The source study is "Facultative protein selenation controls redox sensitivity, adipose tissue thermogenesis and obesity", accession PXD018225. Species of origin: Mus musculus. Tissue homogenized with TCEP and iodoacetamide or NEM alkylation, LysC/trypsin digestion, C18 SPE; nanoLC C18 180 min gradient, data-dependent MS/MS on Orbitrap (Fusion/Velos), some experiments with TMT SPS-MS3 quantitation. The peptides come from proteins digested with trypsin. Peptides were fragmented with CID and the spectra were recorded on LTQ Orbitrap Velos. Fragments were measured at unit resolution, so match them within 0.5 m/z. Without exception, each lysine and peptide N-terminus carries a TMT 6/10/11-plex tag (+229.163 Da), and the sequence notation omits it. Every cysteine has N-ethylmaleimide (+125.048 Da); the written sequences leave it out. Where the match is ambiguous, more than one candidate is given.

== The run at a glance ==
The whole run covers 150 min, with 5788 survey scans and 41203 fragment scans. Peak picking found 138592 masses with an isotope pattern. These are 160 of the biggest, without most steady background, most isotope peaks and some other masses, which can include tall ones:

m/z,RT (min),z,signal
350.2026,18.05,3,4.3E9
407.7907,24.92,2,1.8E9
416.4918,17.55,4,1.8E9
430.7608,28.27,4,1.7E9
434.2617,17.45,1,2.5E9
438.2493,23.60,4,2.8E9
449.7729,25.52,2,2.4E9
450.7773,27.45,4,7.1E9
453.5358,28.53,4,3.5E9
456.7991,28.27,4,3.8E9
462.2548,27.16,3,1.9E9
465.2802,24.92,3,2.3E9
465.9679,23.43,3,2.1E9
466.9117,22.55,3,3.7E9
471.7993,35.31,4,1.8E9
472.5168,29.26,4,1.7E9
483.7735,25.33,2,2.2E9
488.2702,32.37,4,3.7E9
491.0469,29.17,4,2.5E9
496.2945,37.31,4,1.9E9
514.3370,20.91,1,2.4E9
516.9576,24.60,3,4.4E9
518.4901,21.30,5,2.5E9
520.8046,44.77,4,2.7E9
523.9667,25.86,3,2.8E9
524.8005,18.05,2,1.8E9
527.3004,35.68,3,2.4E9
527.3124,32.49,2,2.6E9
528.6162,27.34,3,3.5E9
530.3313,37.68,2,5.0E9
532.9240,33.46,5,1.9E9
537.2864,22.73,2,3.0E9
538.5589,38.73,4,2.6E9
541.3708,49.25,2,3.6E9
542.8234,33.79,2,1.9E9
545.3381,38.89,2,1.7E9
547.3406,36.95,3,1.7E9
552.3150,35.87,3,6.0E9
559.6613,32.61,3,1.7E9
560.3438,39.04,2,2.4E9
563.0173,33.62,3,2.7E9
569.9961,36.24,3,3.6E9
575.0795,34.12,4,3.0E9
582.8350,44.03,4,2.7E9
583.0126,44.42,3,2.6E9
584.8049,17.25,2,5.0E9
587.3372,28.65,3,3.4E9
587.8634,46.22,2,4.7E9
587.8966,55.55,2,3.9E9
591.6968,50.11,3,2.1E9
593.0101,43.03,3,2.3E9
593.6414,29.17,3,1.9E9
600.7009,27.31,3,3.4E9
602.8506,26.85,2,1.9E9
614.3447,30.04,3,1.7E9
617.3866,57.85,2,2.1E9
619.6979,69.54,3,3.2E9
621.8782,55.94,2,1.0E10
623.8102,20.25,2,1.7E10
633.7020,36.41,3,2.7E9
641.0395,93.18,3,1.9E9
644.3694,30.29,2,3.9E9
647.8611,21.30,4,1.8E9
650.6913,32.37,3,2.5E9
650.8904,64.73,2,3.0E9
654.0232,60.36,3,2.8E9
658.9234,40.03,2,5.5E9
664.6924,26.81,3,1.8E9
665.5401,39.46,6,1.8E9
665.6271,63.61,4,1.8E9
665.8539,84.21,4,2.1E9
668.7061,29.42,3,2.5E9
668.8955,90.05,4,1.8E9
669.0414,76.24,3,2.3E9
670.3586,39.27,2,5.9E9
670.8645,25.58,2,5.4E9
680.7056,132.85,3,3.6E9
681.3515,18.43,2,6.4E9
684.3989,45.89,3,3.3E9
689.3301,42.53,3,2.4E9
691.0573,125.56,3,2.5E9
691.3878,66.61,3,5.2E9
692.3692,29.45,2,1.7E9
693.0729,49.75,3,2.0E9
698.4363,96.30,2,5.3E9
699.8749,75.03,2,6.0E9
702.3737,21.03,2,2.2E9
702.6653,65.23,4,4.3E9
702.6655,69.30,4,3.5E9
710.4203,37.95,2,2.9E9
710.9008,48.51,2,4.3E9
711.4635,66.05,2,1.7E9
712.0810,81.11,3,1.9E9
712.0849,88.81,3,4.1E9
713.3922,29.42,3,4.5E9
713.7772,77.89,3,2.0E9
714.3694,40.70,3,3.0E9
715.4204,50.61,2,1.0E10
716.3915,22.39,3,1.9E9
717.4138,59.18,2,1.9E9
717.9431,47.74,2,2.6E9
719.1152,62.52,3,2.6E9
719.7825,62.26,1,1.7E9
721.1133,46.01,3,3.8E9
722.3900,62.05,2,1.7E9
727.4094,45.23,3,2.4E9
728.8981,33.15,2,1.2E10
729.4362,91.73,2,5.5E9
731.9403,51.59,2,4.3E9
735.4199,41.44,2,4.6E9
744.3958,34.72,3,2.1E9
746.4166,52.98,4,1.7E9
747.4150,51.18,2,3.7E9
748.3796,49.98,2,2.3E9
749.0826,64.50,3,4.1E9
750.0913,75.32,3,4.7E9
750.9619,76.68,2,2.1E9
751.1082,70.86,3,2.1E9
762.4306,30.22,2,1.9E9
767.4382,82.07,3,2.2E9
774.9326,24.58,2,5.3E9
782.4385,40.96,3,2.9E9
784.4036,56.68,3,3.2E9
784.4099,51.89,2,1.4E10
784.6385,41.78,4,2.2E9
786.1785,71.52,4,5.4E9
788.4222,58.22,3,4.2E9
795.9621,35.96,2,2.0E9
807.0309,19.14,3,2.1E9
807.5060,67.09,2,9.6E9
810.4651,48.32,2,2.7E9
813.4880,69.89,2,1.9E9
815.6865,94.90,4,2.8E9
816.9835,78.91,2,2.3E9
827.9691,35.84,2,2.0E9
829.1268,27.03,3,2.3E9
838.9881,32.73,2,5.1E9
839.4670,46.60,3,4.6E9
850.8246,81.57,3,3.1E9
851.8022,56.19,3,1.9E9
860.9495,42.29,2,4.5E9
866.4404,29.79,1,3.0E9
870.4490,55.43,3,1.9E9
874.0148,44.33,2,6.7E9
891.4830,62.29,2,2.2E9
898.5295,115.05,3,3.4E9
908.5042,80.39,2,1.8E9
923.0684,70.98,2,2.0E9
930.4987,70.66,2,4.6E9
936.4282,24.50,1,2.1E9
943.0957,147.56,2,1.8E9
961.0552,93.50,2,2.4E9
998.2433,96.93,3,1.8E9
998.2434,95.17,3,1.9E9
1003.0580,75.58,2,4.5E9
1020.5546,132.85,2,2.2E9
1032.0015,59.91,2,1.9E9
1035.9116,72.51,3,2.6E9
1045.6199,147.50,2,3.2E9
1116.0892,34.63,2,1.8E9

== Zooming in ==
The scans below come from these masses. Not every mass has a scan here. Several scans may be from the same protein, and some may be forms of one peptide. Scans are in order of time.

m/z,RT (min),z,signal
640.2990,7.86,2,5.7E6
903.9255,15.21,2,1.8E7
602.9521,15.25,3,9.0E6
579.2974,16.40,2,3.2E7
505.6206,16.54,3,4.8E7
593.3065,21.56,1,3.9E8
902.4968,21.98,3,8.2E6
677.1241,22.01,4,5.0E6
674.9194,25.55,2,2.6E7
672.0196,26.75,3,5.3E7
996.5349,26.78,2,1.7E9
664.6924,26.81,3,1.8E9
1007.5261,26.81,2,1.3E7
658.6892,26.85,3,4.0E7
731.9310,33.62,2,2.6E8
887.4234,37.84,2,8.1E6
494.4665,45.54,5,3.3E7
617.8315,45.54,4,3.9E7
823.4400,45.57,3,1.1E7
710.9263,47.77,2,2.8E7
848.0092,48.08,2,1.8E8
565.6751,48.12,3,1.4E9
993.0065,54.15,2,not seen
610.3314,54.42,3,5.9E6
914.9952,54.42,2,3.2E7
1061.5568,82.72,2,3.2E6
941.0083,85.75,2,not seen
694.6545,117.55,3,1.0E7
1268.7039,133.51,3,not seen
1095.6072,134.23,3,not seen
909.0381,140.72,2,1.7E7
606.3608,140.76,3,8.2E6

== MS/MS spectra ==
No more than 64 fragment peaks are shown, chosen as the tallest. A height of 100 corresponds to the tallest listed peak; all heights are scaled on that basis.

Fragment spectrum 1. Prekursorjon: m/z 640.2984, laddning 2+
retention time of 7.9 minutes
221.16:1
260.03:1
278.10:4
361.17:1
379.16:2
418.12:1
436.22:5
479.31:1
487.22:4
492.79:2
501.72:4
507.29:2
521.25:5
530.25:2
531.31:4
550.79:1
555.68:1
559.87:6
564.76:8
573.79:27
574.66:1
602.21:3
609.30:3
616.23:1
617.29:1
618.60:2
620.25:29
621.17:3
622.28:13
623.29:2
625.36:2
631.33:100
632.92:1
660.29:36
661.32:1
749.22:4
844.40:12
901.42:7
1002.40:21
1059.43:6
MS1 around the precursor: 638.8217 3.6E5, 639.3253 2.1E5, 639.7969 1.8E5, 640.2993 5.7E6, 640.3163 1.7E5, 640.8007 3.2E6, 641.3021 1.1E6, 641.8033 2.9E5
Identified fragments: 278.10 [y3 +GSD], 379.16 [y4 +T], 436.22 [y5 +G], 620.25 [y7 +PS], 749.22 [y8 +E], 531.31 [b3 +ATE], 660.29 [b4 +E], 844.40 [b6 +PS], 901.42 [b7 +G], 1002.40 [b8 +T], 1059.43 [b9 +G], 602.21 [y7-H2O], 631.33 [precursor-H2O^2], 621.17 [y7+i], 661.32 [b4+i]
Ranking:
1) ATEEPSGTGSD, 0.99
From: Caveolae-associated protein 1 (Cavin1, O54724)

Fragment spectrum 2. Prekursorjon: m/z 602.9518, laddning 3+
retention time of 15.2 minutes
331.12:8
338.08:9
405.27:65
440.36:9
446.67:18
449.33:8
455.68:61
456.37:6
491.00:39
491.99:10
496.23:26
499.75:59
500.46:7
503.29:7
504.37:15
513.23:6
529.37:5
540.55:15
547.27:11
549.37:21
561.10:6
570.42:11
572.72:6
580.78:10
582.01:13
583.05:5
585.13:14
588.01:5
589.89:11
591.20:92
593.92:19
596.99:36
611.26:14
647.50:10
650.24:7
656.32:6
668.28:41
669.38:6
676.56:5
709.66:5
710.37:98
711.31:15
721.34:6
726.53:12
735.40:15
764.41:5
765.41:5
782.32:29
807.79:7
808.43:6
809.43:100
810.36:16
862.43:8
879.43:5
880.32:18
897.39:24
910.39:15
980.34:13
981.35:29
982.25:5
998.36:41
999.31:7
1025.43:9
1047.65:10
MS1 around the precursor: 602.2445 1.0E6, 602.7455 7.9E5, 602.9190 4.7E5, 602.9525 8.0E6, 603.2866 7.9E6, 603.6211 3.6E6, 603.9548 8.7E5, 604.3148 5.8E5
Identified fragments: 338.08 [y2 +YR], 496.23 [y4 +GT], 611.26 [y5 +D], 668.28 [y6 +G], 782.32 [y7 +N], 897.39 [y8 +D], 449.33 [y8^2], 998.36 [y9 +T], 499.75 [y9^2], 549.37 [y10^2 +V], 331.12 [b1 +T], 547.27 [b3 +DT], 710.37 [b4 +Y], 809.43 [b5 +V], 405.27 [b5^2], 910.39 [b6 +T], 455.68 [b6^2], 1025.43 [b7 +D], 513.23 [b7^2], 570.42 [b8^2 +N], 656.32 [b10^2 +GD], 735.40 [b12^2 +GT], 650.24 [y6-H2O], 880.32 [y8-NH3], 440.36 [y8-H2O^2], 980.34 [y9-H2O], 981.35 [y9-NH3], 504.37 [b7-H2O^2], 589.89 [b9-H2O^2], 647.50 [b10-H2O^2], 726.53 [b12-H2O^2], 596.99 [precursor-H2O^3], 669.38 [y6+i], 711.31 [b4+i], 810.36 [b5+i], 982.25 [y9-NH3+i], 999.31 [y9+i]
Ranking:
1) TDTYVTDNGDGTYR, 0.99
From: Filamin-C (Flnc, Q8VHX6)

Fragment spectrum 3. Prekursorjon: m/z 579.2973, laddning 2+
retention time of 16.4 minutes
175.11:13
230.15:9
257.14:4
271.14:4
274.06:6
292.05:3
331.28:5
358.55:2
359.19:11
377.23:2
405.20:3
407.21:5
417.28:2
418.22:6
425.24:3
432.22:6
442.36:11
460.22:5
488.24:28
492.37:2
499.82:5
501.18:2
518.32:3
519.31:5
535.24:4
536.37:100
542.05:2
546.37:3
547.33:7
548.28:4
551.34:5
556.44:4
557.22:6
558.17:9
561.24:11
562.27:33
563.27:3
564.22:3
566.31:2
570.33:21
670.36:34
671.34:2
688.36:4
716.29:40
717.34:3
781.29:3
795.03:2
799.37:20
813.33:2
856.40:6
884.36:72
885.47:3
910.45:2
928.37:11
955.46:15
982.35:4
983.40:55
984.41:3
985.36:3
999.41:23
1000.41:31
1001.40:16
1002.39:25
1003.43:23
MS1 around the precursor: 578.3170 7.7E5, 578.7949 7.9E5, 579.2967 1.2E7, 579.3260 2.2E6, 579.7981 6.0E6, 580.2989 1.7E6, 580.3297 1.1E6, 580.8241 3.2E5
Identified fragments: 175.11 [y1 +R], 274.06 [y2 +V], 442.36 [y4 +PA], 670.36 [y5 +C], 799.37 [y6 +E], 359.19 [b1 +E], 488.24 [b2 +E], 716.29 [b3 +C], 813.33 [b4 +P], 884.36 [b5 +A], 983.40 [b6 +V], 257.14 [y2-NH3], 425.24 [y4-NH3], 781.29 [y6-H2O], 331.28 [a1], 460.22 [a2], 688.36 [a3], 856.40 [a5], 955.46 [a6], 570.33 [precursor-H2O^2], 671.34 [y5+i], 717.34 [b3+i], 885.47 [b5+i], 984.41 [b6+i]
Ranking:
1) EECPAVR, 0.99
From: Protein disulfide-isomerase (P4hb, P09103)

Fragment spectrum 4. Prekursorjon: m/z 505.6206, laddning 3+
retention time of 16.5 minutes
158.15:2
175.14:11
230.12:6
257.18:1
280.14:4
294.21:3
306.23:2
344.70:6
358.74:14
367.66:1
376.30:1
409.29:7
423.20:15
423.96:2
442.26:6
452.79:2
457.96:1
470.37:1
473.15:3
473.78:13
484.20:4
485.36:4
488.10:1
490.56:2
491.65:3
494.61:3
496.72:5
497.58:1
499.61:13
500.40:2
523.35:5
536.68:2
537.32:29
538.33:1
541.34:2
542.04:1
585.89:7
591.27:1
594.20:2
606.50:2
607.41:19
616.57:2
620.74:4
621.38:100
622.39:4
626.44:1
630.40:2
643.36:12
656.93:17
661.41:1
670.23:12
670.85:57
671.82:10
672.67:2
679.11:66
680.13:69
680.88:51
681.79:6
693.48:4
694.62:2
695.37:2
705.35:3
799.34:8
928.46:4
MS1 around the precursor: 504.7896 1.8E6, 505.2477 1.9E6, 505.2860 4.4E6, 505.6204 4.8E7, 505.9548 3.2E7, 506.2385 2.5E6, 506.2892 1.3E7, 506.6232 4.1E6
Against scan 3, the neutral mass is about 357.26 Da heavier. Recurring here: scan 3's y1, y4, y5 and y6.
Identified fragments: 175.14 [y1 +R], 442.26 [y4 +PAV], 670.23 [y5 +C], 799.34 [y6 +E], 928.46 [y7 +E], 294.21 [b1^2 +K], 358.74 [b2^2 +E], 423.20 [b3^2 +E], 537.32 [b4^2 +C], 585.89 [b5^2 +P], 621.38 [b6^2 +A], 670.85 [b7^2 +V], 499.61 [precursor-H2O^3]
Ranking:
1) KEECPAVR, 0.99
From: Protein disulfide-isomerase (P4hb, P09103)

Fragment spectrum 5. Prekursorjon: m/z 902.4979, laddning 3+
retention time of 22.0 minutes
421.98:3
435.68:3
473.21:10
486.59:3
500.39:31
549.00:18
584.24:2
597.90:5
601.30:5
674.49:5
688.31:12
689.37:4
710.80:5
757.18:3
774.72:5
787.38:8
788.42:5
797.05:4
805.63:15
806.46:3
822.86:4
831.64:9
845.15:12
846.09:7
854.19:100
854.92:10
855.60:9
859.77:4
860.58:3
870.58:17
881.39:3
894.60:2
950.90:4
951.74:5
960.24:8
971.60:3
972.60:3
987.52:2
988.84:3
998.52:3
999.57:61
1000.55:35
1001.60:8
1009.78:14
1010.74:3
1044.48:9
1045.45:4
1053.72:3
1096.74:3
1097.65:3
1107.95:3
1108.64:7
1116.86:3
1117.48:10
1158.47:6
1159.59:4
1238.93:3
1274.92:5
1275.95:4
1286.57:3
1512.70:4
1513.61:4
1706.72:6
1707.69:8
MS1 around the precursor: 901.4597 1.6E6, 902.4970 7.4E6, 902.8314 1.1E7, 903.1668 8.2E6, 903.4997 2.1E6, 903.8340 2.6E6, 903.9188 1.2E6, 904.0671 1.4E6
Identified fragments: 473.21 [y4], 601.30 [y5 +Q], 688.31 [y6 +S], 787.38 [y7 +V], 987.52 [y9 +SI], 1044.48 [y10 +G], 1158.47 [y11 +N], 1286.57 [y12 +Q], 1512.70 [y14 +PE], 805.63 [y15^2 +P], 1706.72 [y16 +P], 854.19 [y16^2], 674.49 [b2 +SK], 870.58 [b4 +PV], 999.57 [b5 +E], 500.39 [b5^2], 1096.74 [b6 +P], 549.00 [b6^2], 831.64 [b11^2], 960.24 [b14^2 +GSI], 1009.78 [b15^2 +V], 1117.48 [b17^2 +SQ], 584.24 [y5-NH3], 845.15 [y16-H2O^2], 971.60 [a5], 689.37 [y6+i], 1000.55 [b5+i], 1045.45 [y10+i], 1159.59 [y11+i], 1513.61 [y14+i], 1707.69 [y16+i]
Ranking:
1) SKPVEPPPEQNGSIVSQPNSR, 0.99
From: Synaptosomal-associated protein 29 (Snap29, Q9ERB0)

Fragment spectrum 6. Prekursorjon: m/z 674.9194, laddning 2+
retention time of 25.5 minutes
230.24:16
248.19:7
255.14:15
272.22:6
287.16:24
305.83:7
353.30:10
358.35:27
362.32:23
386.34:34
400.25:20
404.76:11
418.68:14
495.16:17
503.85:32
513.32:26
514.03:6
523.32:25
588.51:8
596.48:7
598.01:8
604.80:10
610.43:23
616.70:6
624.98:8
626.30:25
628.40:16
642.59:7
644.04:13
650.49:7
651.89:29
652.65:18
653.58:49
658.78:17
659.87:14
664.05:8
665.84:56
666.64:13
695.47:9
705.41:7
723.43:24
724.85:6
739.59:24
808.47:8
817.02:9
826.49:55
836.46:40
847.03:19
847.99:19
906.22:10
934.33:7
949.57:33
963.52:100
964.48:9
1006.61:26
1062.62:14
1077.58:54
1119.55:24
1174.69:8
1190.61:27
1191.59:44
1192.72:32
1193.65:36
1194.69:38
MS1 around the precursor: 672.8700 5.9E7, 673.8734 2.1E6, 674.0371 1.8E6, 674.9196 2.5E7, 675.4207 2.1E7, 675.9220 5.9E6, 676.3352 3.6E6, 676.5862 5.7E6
Identified fragments: 272.22 [y2 +PR], 400.25 [y4 +GA], 513.32 [y5 +L], 626.30 [y6 +I], 739.59 [y7 +L], 826.49 [y8 +S], 963.52 [y9 +H], 1062.62 [y10 +V], 287.16 [b1 +G], 386.34 [b2 +V], 523.32 [b3 +H], 610.43 [b4 +S], 723.43 [b5 +L], 362.32 [b5^2], 836.46 [b6 +I], 949.57 [b7 +L], 1006.61 [b8 +G], 503.85 [b8^2], 1077.58 [b9 +A], 1174.69 [b10 +P], 255.14 [y2-NH3], 705.41 [b5-H2O], 358.35 [a2], 665.84 [precursor-H2O^2], 964.48 [y9+i]
Ranking:
1) GVHSLILGAPR, 0.99
From: Integrin alpha-D (Itgad, Q3V0T4) (or a close relative)

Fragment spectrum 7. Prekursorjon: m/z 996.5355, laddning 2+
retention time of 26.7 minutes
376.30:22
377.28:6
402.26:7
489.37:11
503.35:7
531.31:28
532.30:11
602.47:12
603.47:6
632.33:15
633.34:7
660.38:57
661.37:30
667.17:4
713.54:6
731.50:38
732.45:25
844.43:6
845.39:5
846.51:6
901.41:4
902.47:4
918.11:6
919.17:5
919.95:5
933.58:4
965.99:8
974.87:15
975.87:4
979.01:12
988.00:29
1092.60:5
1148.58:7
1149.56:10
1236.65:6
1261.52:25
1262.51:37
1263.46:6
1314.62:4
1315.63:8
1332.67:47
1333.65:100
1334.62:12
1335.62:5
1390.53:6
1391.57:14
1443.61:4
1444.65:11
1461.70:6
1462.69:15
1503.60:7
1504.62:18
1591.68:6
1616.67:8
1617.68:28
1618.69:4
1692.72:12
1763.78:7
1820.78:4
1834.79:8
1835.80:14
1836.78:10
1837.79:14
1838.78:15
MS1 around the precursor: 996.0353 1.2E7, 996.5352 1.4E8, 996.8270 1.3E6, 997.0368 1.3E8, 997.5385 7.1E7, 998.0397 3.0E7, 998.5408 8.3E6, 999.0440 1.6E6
Against scan 1, the neutral mass is about 712.47 Da heavier. Recurring here: that scan's b3, b4, b6 and b7. Shifted by that mass: that scan's y5 to 1148.58 (y9 here), y7 to 1332.67 (y11 here), y8 to 1461.70 (y12 here).
Identified fragments: 376.30 [y1 +K], 489.37 [y2 +I], 602.47 [y3 +L], 731.50 [y4 +E], 846.51 [y5 +D], 933.58 [y6 +S], 1148.58 [y9 +GTG], 1332.67 [y11 +PS], 667.17 [y11^2], 1461.70 [y12 +E], 402.26 [b2 +AT], 531.31 [b3 +E], 660.38 [b4 +E], 844.43 [b6 +PS], 901.41 [b7 +G], 1261.52 [b11], 1390.53 [b12 +E], 1503.60 [b13 +L], 1616.67 [b14 +I], 713.54 [y4-H2O], 1314.62 [y11-H2O], 1315.63 [y11-NH3], 1444.65 [y12-NH3], 503.35 [a3], 632.33 [a4], 377.28 [y1+i], 532.30 [b3+i], 603.47 [y3+i], 661.37 [b4+i]
Ranking:
1) ATEEPSGTGSDELIK, 0.99
From: Caveolae-associated protein 1 (Cavin1, O54724)

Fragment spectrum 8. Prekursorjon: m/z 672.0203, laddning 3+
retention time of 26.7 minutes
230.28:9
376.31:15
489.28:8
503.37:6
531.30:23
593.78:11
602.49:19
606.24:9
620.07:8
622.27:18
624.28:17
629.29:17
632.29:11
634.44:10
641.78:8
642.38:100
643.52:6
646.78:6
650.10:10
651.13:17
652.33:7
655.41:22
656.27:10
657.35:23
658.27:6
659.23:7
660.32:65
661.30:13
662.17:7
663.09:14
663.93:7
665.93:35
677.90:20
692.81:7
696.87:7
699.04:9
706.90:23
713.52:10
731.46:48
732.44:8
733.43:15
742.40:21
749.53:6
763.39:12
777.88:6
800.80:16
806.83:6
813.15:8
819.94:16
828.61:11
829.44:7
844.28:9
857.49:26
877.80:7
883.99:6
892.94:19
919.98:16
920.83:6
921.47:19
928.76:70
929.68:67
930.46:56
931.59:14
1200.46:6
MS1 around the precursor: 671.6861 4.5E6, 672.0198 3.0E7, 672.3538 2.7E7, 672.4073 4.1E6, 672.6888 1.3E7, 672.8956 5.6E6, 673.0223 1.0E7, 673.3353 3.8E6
Compared with scan 7, this peptide measures about 21.98 Da heavier. The peaks in common include that scan's b3, b4, y1, y2, y3 and y4. Shifted by that mass, divided by the ion's charge: that scan's y11^2 to 677.90.
Identified fragments: 376.31 [y1 +K], 489.28 [y2 +I], 602.49 [y3 +L], 731.46 [y4 +E], 629.29 [y10^2], 677.90 [y11^2 +P], 742.40 [y12^2 +E], 806.83 [y13^2 +E], 857.49 [y14^2 +T], 531.30 [b3 +ATE], 660.32 [b4 +E], 706.90 [b12^2], 763.39 [b13^2 +L], 819.94 [b14^2 +I], 713.52 [y4-H2O], 733.43 [y12-H2O^2], 503.37 [a3], 642.38 [b11^2 or b4-H2O], 665.93 [precursor-H2O^3], 661.30 [b4+i], 732.44 [y4+i]
Ranking:
1) ATEEPSGTGSDELIK + a sodium ion in place of a proton (+21.982 Da) (site open), 0.90
From: Caveolae-associated protein 1 (Cavin1, O54724)

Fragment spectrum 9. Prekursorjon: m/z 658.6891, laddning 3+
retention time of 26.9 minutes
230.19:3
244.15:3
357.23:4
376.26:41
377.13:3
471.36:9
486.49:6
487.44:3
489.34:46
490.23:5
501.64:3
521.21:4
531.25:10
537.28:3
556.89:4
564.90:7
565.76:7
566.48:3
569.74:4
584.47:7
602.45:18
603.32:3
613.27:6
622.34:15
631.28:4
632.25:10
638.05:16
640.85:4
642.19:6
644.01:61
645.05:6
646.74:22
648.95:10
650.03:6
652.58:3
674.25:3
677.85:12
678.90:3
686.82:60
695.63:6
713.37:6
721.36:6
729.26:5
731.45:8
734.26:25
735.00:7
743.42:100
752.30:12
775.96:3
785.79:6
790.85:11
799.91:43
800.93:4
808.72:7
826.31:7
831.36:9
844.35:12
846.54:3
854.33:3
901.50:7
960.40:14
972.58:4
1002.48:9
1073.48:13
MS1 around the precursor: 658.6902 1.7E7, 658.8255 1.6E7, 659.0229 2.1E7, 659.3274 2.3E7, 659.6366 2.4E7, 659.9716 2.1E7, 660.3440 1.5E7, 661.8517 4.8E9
Relative to scan 7, this peptide measures about 18.01 Da lighter. The peaks in common include scan 7's b3, b6, b7, y1, y2, y3, y4 and y5.
Identified fragments: 376.26 [y1 +K], 489.34 [y2 +I], 602.45 [y3 +L], 731.45 [y4 +E], 846.54 [y5 +D], 972.58 [y7 +GS(-h2o)], 1073.48 [y8 +T], 537.28 [y8^2], 565.76 [y9^2 +G], 531.25 [b3 +ATE], 844.35 [b6 +EPS], 901.50 [b7 +G], 1002.48 [b8 +T], 564.90 [b10^2 +GS(-h2o)], 622.34 [b11^2 +D], 686.82 [b12^2 +E], 743.42 [b13^2 +L], 799.91 [b14^2 +I], 471.36 [y2-H2O], 648.95 [y11-H2O^2], 613.27 [b11-H2O^2], 677.85 [b12-H2O^2], 734.26 [b13-H2O^2], 790.85 [b14-H2O^2], 632.25 [a4], 377.13 [y1+i], 490.23 [y2+i], 603.32 [y3+i]
Ranking:
1) ATEEPSGTGS(-h2o)DELIK, 0.70
2) ATEEPSGTGSD(-h2o)ELIK, 0.05
3) other, 0.25
Localization is not certain.
From: Caveolae-associated protein 1 (Cavin1, O54724), if the peptide is right

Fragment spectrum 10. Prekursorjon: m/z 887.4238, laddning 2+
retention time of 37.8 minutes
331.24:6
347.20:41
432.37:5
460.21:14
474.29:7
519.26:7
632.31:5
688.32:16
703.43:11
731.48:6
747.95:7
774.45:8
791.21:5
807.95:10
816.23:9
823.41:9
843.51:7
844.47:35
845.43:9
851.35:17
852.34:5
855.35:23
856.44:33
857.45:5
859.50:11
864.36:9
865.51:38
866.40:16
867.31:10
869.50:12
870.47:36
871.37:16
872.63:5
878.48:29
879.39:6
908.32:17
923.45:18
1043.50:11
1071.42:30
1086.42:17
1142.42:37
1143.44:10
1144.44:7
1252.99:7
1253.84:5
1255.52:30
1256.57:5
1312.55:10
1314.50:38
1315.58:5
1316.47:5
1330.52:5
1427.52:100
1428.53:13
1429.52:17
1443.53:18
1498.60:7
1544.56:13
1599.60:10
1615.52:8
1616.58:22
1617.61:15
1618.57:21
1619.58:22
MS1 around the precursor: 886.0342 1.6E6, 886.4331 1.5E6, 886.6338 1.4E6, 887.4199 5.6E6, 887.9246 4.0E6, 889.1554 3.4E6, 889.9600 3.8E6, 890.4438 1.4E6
Identified fragments: 347.20 [y3 +ATR], 519.26 [y5 +GD], 632.31 [y6 +L], 703.43 [y7 +A], 866.40 [y8 +Y], 923.45 [y9 +G], 1086.42 [y10 +Y], 1314.50 [y11 +C], 1443.53 [y12 +E], 331.24 [b1 +T], 460.21 [b2 +E], 688.32 [b3 +C], 851.35 [b4 +Y], 908.32 [b5 +G], 1071.42 [b6 +Y], 1142.42 [b7 +A], 1255.52 [b8 +L], 1312.55 [b9 +G], 1427.52 [b10 +D], 1498.60 [b11 +A], 1599.60 [b12 +T], 432.37 [a2], 823.41 [a4], 878.48 [precursor-H2O^2], 852.34 [b4+i], 867.31 [y8+i], 1143.44 [b7+i], 1256.57 [b8+i], 1315.58 [y11+i], 1428.53 [b10+i]
Ranking:
1) TECYGYALGDATR, 0.99
From: Serine/threonine-protein phosphatase 5 (Ppp5c, Q60676)

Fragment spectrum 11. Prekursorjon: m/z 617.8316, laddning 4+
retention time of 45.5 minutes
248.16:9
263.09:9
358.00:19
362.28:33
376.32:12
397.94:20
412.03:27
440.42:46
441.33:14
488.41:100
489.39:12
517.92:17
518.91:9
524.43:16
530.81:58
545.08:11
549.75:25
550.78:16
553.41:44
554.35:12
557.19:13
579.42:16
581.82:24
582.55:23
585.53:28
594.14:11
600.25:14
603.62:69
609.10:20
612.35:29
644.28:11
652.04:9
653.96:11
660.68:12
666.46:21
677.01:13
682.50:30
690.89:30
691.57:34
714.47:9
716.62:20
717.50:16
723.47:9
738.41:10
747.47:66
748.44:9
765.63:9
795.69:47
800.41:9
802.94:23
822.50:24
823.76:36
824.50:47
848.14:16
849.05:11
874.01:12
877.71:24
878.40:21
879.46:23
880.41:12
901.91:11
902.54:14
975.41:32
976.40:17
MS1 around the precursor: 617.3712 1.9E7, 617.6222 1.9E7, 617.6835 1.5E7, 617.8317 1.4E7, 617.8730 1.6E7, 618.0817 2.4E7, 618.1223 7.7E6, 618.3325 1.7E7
Identified fragments: 644.28 [y5], 878.40 [y7 +PH], 975.41 [y8 +P], 488.41 [y8^2], 653.96 [y11^2 +AFL], 682.50 [y12^2 +G], 795.69 [y14^2 +PE], 530.81 [y14^3], 823.76 [y15^2 +G], 901.91 [y17^2 +GV], 666.46 [b3 +WHL], 723.47 [b4 +G], 362.28 [b4^2], 822.50 [b5 +V], 412.03 [b5^2], 879.46 [b6 +G], 440.42 [b6^2], 581.82 [b9^2 +PEG], 690.89 [b11^2 +AF], 553.41 [b2 or b8^2], 880.41 [b6+i], 976.40 [y8+i]
Ranking:
1) WHLGVGPEGAFLPPHQGFHR, 0.99
From: Arylsulfatase A (Arsa, P50428)

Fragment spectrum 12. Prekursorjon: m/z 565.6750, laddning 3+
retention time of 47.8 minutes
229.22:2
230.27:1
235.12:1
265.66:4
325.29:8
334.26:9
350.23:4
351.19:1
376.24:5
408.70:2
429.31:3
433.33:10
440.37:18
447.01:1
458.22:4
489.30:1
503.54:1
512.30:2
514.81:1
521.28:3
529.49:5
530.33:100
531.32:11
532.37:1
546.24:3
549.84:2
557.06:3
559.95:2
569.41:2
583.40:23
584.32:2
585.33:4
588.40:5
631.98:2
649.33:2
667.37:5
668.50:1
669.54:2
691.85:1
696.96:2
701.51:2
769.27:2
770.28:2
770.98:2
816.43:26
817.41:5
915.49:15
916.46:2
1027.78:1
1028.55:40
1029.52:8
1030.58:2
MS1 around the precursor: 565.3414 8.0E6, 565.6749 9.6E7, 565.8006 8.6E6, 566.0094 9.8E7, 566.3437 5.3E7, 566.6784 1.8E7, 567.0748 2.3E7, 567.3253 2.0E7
Identified fragments: 376.24 [y1 +K], 433.33 [y2 +G], 530.33 [y3 +P], 265.66 [y3^2], 667.37 [y4 +H], 334.26 [y4^2], 440.37 [y6^2 +VL], 588.40 [b3 +QMV], 701.51 [b4 +I], 816.43 [b5 +D], 408.70 [b5^2], 915.49 [b6 +V], 458.22 [b6^2], 1028.55 [b7 +L], 583.40 [b8^2 +H], 649.33 [y4-H2O], 531.32 [y3+i], 668.50 [y4+i], 817.41 [b5+i], 916.46 [b6+i], 1029.52 [b7+i]
Ranking:
1) QMVIDVLHPGK, 0.99
From: Small ribosomal subunit protein eS24 (Rps24, P62849)

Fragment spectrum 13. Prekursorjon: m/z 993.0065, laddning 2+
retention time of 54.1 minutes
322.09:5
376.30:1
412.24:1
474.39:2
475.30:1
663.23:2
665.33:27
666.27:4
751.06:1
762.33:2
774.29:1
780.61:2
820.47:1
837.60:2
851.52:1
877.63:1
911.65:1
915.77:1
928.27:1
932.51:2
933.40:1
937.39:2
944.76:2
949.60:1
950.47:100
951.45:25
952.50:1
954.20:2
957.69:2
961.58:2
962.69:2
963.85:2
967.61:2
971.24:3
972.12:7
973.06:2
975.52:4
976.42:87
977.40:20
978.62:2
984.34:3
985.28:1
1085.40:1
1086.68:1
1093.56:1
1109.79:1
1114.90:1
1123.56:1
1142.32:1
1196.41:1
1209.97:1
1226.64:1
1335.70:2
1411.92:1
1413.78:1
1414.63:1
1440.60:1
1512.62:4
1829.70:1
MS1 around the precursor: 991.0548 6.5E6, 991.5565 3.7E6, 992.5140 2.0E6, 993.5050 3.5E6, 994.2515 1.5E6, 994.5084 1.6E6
Identified fragments: -
Ranking:
1) GHFGPGTPGPMGDGDK, 0.25
2) other, 0.75

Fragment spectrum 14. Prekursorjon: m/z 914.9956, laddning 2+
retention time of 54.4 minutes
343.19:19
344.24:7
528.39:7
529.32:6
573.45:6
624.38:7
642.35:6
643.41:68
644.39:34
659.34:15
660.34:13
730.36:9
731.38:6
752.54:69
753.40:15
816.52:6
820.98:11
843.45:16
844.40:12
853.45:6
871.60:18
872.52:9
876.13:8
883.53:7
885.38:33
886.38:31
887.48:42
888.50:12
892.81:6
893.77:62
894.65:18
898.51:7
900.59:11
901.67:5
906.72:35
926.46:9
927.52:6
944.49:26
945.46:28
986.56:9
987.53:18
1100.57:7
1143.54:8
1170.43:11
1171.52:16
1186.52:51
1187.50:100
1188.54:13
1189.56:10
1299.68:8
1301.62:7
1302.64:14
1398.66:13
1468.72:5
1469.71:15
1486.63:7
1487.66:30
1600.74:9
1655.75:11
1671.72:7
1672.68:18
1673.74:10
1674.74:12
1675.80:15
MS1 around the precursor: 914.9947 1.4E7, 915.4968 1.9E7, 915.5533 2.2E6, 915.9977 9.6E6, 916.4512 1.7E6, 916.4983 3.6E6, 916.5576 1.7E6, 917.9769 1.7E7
Identified fragments: 659.34 [y5], 885.38 [y7 +PE], 986.56 [y8 +T], 1186.52 [y10 +SL], 1301.62 [y11 +D], 1486.63 [y13 +GQ], 343.19 [b1 +L], 528.39 [b3 +GQ], 643.41 [b4 +D], 730.36 [b5 +S], 843.45 [b6 +L], 944.49 [b7 +T], 1469.71 [y13-NH3], 926.46 [b7-H2O], 644.39 [b4+i]
Ranking:
1) LGQDSLTPEQVAWR, 0.99
From: B-cell CLL/lymphoma 9-like protein (Bcl9l, Q67FY2)

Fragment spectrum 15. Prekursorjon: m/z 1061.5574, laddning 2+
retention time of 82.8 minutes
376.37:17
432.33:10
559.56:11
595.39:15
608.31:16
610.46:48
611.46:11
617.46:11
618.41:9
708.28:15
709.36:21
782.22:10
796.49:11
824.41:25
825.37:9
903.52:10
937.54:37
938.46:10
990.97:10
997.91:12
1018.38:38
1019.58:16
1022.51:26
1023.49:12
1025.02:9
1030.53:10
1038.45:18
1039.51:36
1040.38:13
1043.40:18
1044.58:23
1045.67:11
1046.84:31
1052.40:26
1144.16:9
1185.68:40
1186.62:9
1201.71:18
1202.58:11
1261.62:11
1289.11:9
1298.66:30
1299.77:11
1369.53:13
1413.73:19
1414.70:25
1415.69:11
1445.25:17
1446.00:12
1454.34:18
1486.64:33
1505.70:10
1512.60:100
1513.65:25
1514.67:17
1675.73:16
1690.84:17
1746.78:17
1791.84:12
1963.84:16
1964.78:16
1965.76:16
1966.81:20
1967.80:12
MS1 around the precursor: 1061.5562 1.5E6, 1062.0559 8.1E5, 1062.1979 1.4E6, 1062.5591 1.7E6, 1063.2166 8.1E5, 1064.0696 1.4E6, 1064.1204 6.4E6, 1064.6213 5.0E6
Identified fragments: 376.37 [y1 +K], 610.46 [y3 +YA], 1022.51 [y7], 1185.68 [y8 +Y], 1298.66 [y9 +I], 1486.64 [y11 +GM], 1690.84 [y13 +GF], 1791.84 [y14 +T], 432.33 [b2 +TT], 824.41 [b6], 937.54 [b7 +I], 1512.60 [b12], 1675.73 [b13 +Y], 1746.78 [b14 +A], 608.31 [a4], 796.49 [a6], 1052.40 [precursor-H2O^2], 611.46 [y3+i], 825.37 [b6+i], 938.46 [b7+i], 1023.49 [y7+i], 1186.62 [y8+i], 1299.77 [y9+i], 1513.65 [b12+i]
Ranking:
1) TTGFGMIYDSLD(-h2o)YAK, 0.80
2) other, 0.20
From: Small ribosomal subunit protein eS24 (Rps24, P62849), if the peptide is right

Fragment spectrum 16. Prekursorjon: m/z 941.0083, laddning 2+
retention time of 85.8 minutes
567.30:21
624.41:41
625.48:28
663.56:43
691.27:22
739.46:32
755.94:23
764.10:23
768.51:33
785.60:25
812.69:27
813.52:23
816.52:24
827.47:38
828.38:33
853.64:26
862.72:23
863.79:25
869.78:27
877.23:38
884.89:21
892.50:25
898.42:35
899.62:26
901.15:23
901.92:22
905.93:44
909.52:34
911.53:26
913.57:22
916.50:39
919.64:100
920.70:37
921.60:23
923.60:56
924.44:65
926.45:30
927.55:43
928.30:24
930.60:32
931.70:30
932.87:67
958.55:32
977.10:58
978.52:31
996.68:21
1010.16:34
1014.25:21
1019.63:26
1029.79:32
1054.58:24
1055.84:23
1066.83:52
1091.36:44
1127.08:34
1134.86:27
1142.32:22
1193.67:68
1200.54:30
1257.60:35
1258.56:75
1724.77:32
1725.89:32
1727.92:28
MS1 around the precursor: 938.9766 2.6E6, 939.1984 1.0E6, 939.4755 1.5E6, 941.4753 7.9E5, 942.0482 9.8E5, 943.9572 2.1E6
Identified fragments: 624.41 [y3 +TFK], 739.46 [y4 +D], 923.60 [y6 +AL], 1054.58 [y7 +M], 827.47 [b4], 958.55 [b5 +M], 1257.60 [b8 +ALD]
Ranking:
1) QQCLMALDTFK, 0.99
From: CCAAT/enhancer-binding protein zeta (Cebpz, P53569)

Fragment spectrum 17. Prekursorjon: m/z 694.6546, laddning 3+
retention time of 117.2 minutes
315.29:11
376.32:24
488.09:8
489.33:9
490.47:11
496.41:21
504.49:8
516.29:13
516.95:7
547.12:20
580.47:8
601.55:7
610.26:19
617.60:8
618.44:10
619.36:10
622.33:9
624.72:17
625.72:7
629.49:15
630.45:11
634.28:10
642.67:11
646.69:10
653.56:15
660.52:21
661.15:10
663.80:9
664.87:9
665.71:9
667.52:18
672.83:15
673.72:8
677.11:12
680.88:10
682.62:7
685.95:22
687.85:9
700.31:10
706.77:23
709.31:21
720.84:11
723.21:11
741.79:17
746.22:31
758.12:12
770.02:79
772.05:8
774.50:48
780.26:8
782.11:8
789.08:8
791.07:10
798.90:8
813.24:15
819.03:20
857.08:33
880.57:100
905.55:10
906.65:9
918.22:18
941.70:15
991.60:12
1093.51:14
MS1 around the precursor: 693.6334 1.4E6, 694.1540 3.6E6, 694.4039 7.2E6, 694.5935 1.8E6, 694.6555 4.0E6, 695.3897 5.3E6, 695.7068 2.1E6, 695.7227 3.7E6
Identified fragments: -
Ranking: unidentified

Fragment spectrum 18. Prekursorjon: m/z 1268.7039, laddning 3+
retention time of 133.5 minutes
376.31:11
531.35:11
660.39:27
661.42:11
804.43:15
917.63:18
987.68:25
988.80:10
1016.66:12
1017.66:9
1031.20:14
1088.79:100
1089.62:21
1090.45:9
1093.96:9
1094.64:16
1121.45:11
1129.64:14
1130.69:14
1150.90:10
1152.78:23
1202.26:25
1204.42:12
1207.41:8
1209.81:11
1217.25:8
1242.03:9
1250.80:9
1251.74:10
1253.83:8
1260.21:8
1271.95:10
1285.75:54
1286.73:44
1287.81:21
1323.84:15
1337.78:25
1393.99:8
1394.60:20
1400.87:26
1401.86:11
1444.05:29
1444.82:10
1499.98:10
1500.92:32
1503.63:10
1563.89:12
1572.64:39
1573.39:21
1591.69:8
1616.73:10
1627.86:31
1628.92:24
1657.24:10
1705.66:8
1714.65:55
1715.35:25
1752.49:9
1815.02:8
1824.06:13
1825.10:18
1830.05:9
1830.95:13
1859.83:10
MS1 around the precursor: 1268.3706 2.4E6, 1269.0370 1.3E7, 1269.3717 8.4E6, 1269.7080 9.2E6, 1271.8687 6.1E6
Identified fragments: 376.31 [y1 +K], 804.43 [y5], 917.63 [y6 +L], 1016.66 [y7 +V], 1129.64 [y8 +L], 1285.75 [y10 +GV], 1400.87 [y11 +N(deam)], 1499.98 [y12 +V], 1627.86 [y13 +Q], 1830.05 [y15 +SD], 1094.64 [y16^2 +K], 1150.90 [y17^2 +I], 1207.41 [y18^2 +L], 1271.95 [y19^2 +E], 1572.64 [y26^2], 531.35 [b3 +ATE], 660.39 [b4 +E], 1503.63 [b13], 1616.73 [b14 +I], 987.68 [b15^2 +K], 1031.20 [b16^2 +S], 1088.79 [b17^2 +D], 1152.78 [b18^2 +Q], 1202.26 [b19^2 +V], 1337.78 [b22^2 +N(deam)GV], 1394.60 [b23^2 +L], 1444.05 [b24^2 +V], 1657.24 [b28^2], 1714.65 [b29^2 +D], 1250.80 [b20-H2O^2], 661.42 [b4+i], 1017.66 [y7+i], 1286.73 [y10+i], 1401.86 [y11+i], 1628.92 [y13+i]
Ranking:
1) ATEEPSGTGSDELIKSDQVN(deam)GVLVLSLLDK at M+1, 0.90
From: Caveolae-associated protein 1 (Cavin1, O54724)

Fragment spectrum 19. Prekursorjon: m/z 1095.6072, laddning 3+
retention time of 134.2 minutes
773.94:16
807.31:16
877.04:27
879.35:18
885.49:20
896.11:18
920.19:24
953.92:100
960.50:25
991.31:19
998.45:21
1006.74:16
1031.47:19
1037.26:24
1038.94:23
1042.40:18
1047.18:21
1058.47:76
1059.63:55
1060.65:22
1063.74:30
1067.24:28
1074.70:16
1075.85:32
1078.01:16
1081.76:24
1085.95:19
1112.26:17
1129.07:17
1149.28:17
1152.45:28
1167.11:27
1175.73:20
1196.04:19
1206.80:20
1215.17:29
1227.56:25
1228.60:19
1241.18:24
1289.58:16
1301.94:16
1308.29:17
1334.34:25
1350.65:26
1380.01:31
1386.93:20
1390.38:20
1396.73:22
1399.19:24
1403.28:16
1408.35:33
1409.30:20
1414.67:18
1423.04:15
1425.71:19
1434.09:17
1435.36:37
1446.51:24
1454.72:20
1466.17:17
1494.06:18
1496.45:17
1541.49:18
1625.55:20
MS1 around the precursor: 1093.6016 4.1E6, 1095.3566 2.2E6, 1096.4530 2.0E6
Identified fragments: -
Ranking: unassigned

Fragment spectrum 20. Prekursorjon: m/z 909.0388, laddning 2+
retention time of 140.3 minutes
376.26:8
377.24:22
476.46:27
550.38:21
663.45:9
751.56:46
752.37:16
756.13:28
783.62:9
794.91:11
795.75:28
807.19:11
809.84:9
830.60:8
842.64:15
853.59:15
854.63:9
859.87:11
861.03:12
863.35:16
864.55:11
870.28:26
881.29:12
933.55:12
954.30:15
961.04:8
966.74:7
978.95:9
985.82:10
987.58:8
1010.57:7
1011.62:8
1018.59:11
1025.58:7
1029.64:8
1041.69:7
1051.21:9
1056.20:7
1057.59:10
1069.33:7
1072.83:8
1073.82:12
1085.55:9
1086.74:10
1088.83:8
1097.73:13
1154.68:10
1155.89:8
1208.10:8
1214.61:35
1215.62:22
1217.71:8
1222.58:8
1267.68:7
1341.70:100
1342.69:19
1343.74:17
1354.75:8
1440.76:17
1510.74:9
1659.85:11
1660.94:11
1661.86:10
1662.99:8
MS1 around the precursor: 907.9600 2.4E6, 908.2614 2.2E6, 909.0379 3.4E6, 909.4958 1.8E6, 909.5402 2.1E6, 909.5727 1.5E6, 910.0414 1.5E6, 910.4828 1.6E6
Identified fragments: 376.26 [y1 +K], 550.38 [y3 +SS], 663.45 [y4 +L], 863.35 [y6 +SL], 1010.57 [y7 +F], 1097.73 [y8 +S], 1341.70 [y10 +PF], 1440.76 [y11 +V], 377.24 [b1 +F], 476.46 [b2 +V], 807.19 [b5 +PFS], 954.30 [b6 +F], 1041.69 [b7 +S], 1154.68 [b8 +L], 1267.68 [b9 +L], 1354.75 [b10 +S], 1342.69 [y10+i]
Ranking:
1) FVPFSFSLLSSK, 0.99
From: V-type proton ATPase 116 kDa subunit a 2 (Atp6v0a2, P15920)

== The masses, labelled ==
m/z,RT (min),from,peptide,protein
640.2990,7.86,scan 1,ATEEPSGTGSD,Cavin1
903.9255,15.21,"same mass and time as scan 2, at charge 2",TDTYVTDNGDGTYR,Flnc
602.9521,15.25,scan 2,TDTYVTDNGDGTYR,Flnc
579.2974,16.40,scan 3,EECPAVR,P4hb
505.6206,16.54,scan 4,KEECPAVR,P4hb
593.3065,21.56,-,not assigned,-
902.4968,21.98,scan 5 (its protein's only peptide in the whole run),SKPVEPPPEQNGSIVSQPNSR,Snap29 (rests on one peptide)
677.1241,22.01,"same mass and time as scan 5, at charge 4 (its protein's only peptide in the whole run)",SKPVEPPPEQNGSIVSQPNSR,Snap29 (rests on one peptide)
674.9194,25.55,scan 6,GVHSLILGAPR,Itgad (or a close relative)
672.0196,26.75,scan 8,"ATEEPSGTGSDELIK and a sodium ion in place of a proton (+21.982 Da), position not fixed by the fragments",Cavin1
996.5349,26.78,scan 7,ATEEPSGTGSDELIK,Cavin1
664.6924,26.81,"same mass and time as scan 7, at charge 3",ATEEPSGTGSDELIK,Cavin1
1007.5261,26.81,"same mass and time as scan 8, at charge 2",ATEEPSGTGSDELIK + a sodium ion in place of a proton (+21.982 Da) (site open),Cavin1
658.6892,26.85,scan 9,ATEEPSGTGS(-h2o)DELIK (uncertain),"Cavin1, if the peptide is right"
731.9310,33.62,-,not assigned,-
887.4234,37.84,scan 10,TECYGYALGDATR,Ppp5c
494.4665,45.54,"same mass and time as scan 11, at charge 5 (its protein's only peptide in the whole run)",WHLGVGPEGAFLPPHQGFHR,Arsa (rests on one peptide)
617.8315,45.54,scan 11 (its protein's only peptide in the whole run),WHLGVGPEGAFLPPHQGFHR,Arsa (rests on one peptide)
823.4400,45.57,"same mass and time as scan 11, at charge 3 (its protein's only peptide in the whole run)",WHLGVGPEGAFLPPHQGFHR,Arsa (rests on one peptide)
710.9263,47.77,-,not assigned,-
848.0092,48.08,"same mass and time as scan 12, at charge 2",QMVIDVLHPGK,Rps24
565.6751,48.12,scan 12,QMVIDVLHPGK,Rps24
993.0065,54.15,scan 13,GHFGPGTPGPMGDGDK (only a guess),-
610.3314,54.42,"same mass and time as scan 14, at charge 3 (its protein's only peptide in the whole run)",LGQDSLTPEQVAWR,Bcl9l (rests on one peptide)
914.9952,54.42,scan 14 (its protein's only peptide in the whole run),LGQDSLTPEQVAWR,Bcl9l (rests on one peptide)
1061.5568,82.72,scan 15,TTGFGMIYDSLD(-h2o)YAK (uncertain),"Rps24, if the peptide is right"
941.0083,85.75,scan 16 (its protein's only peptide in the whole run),QQCLMALDTFK,Cebpz (rests on one peptide)
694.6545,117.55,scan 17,not assigned,-
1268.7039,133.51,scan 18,ATEEPSGTGSDELIKSDQVN(deam)GVLVLSLLDK at M+1,Cavin1
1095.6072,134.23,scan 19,not assigned,-
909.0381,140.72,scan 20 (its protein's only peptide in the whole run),FVPFSFSLLSSK,Atp6v0a2 (rests on one peptide)
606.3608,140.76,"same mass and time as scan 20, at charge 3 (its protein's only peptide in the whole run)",FVPFSFSLLSSK,Atp6v0a2 (rests on one peptide)

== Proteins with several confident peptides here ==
- Scans 1, 7, 8 and 18: 3 peptides of Caveolae-associated protein 1 (Cavin1, O54724). These scans cover residues 33-62 of its 392 residues. Scan 9 may belong here too.
- Scans 3 and 4: 2 peptides of Protein disulfide-isomerase (P4hb, P09103). These scans cover residues 311-318 of its 509 residues.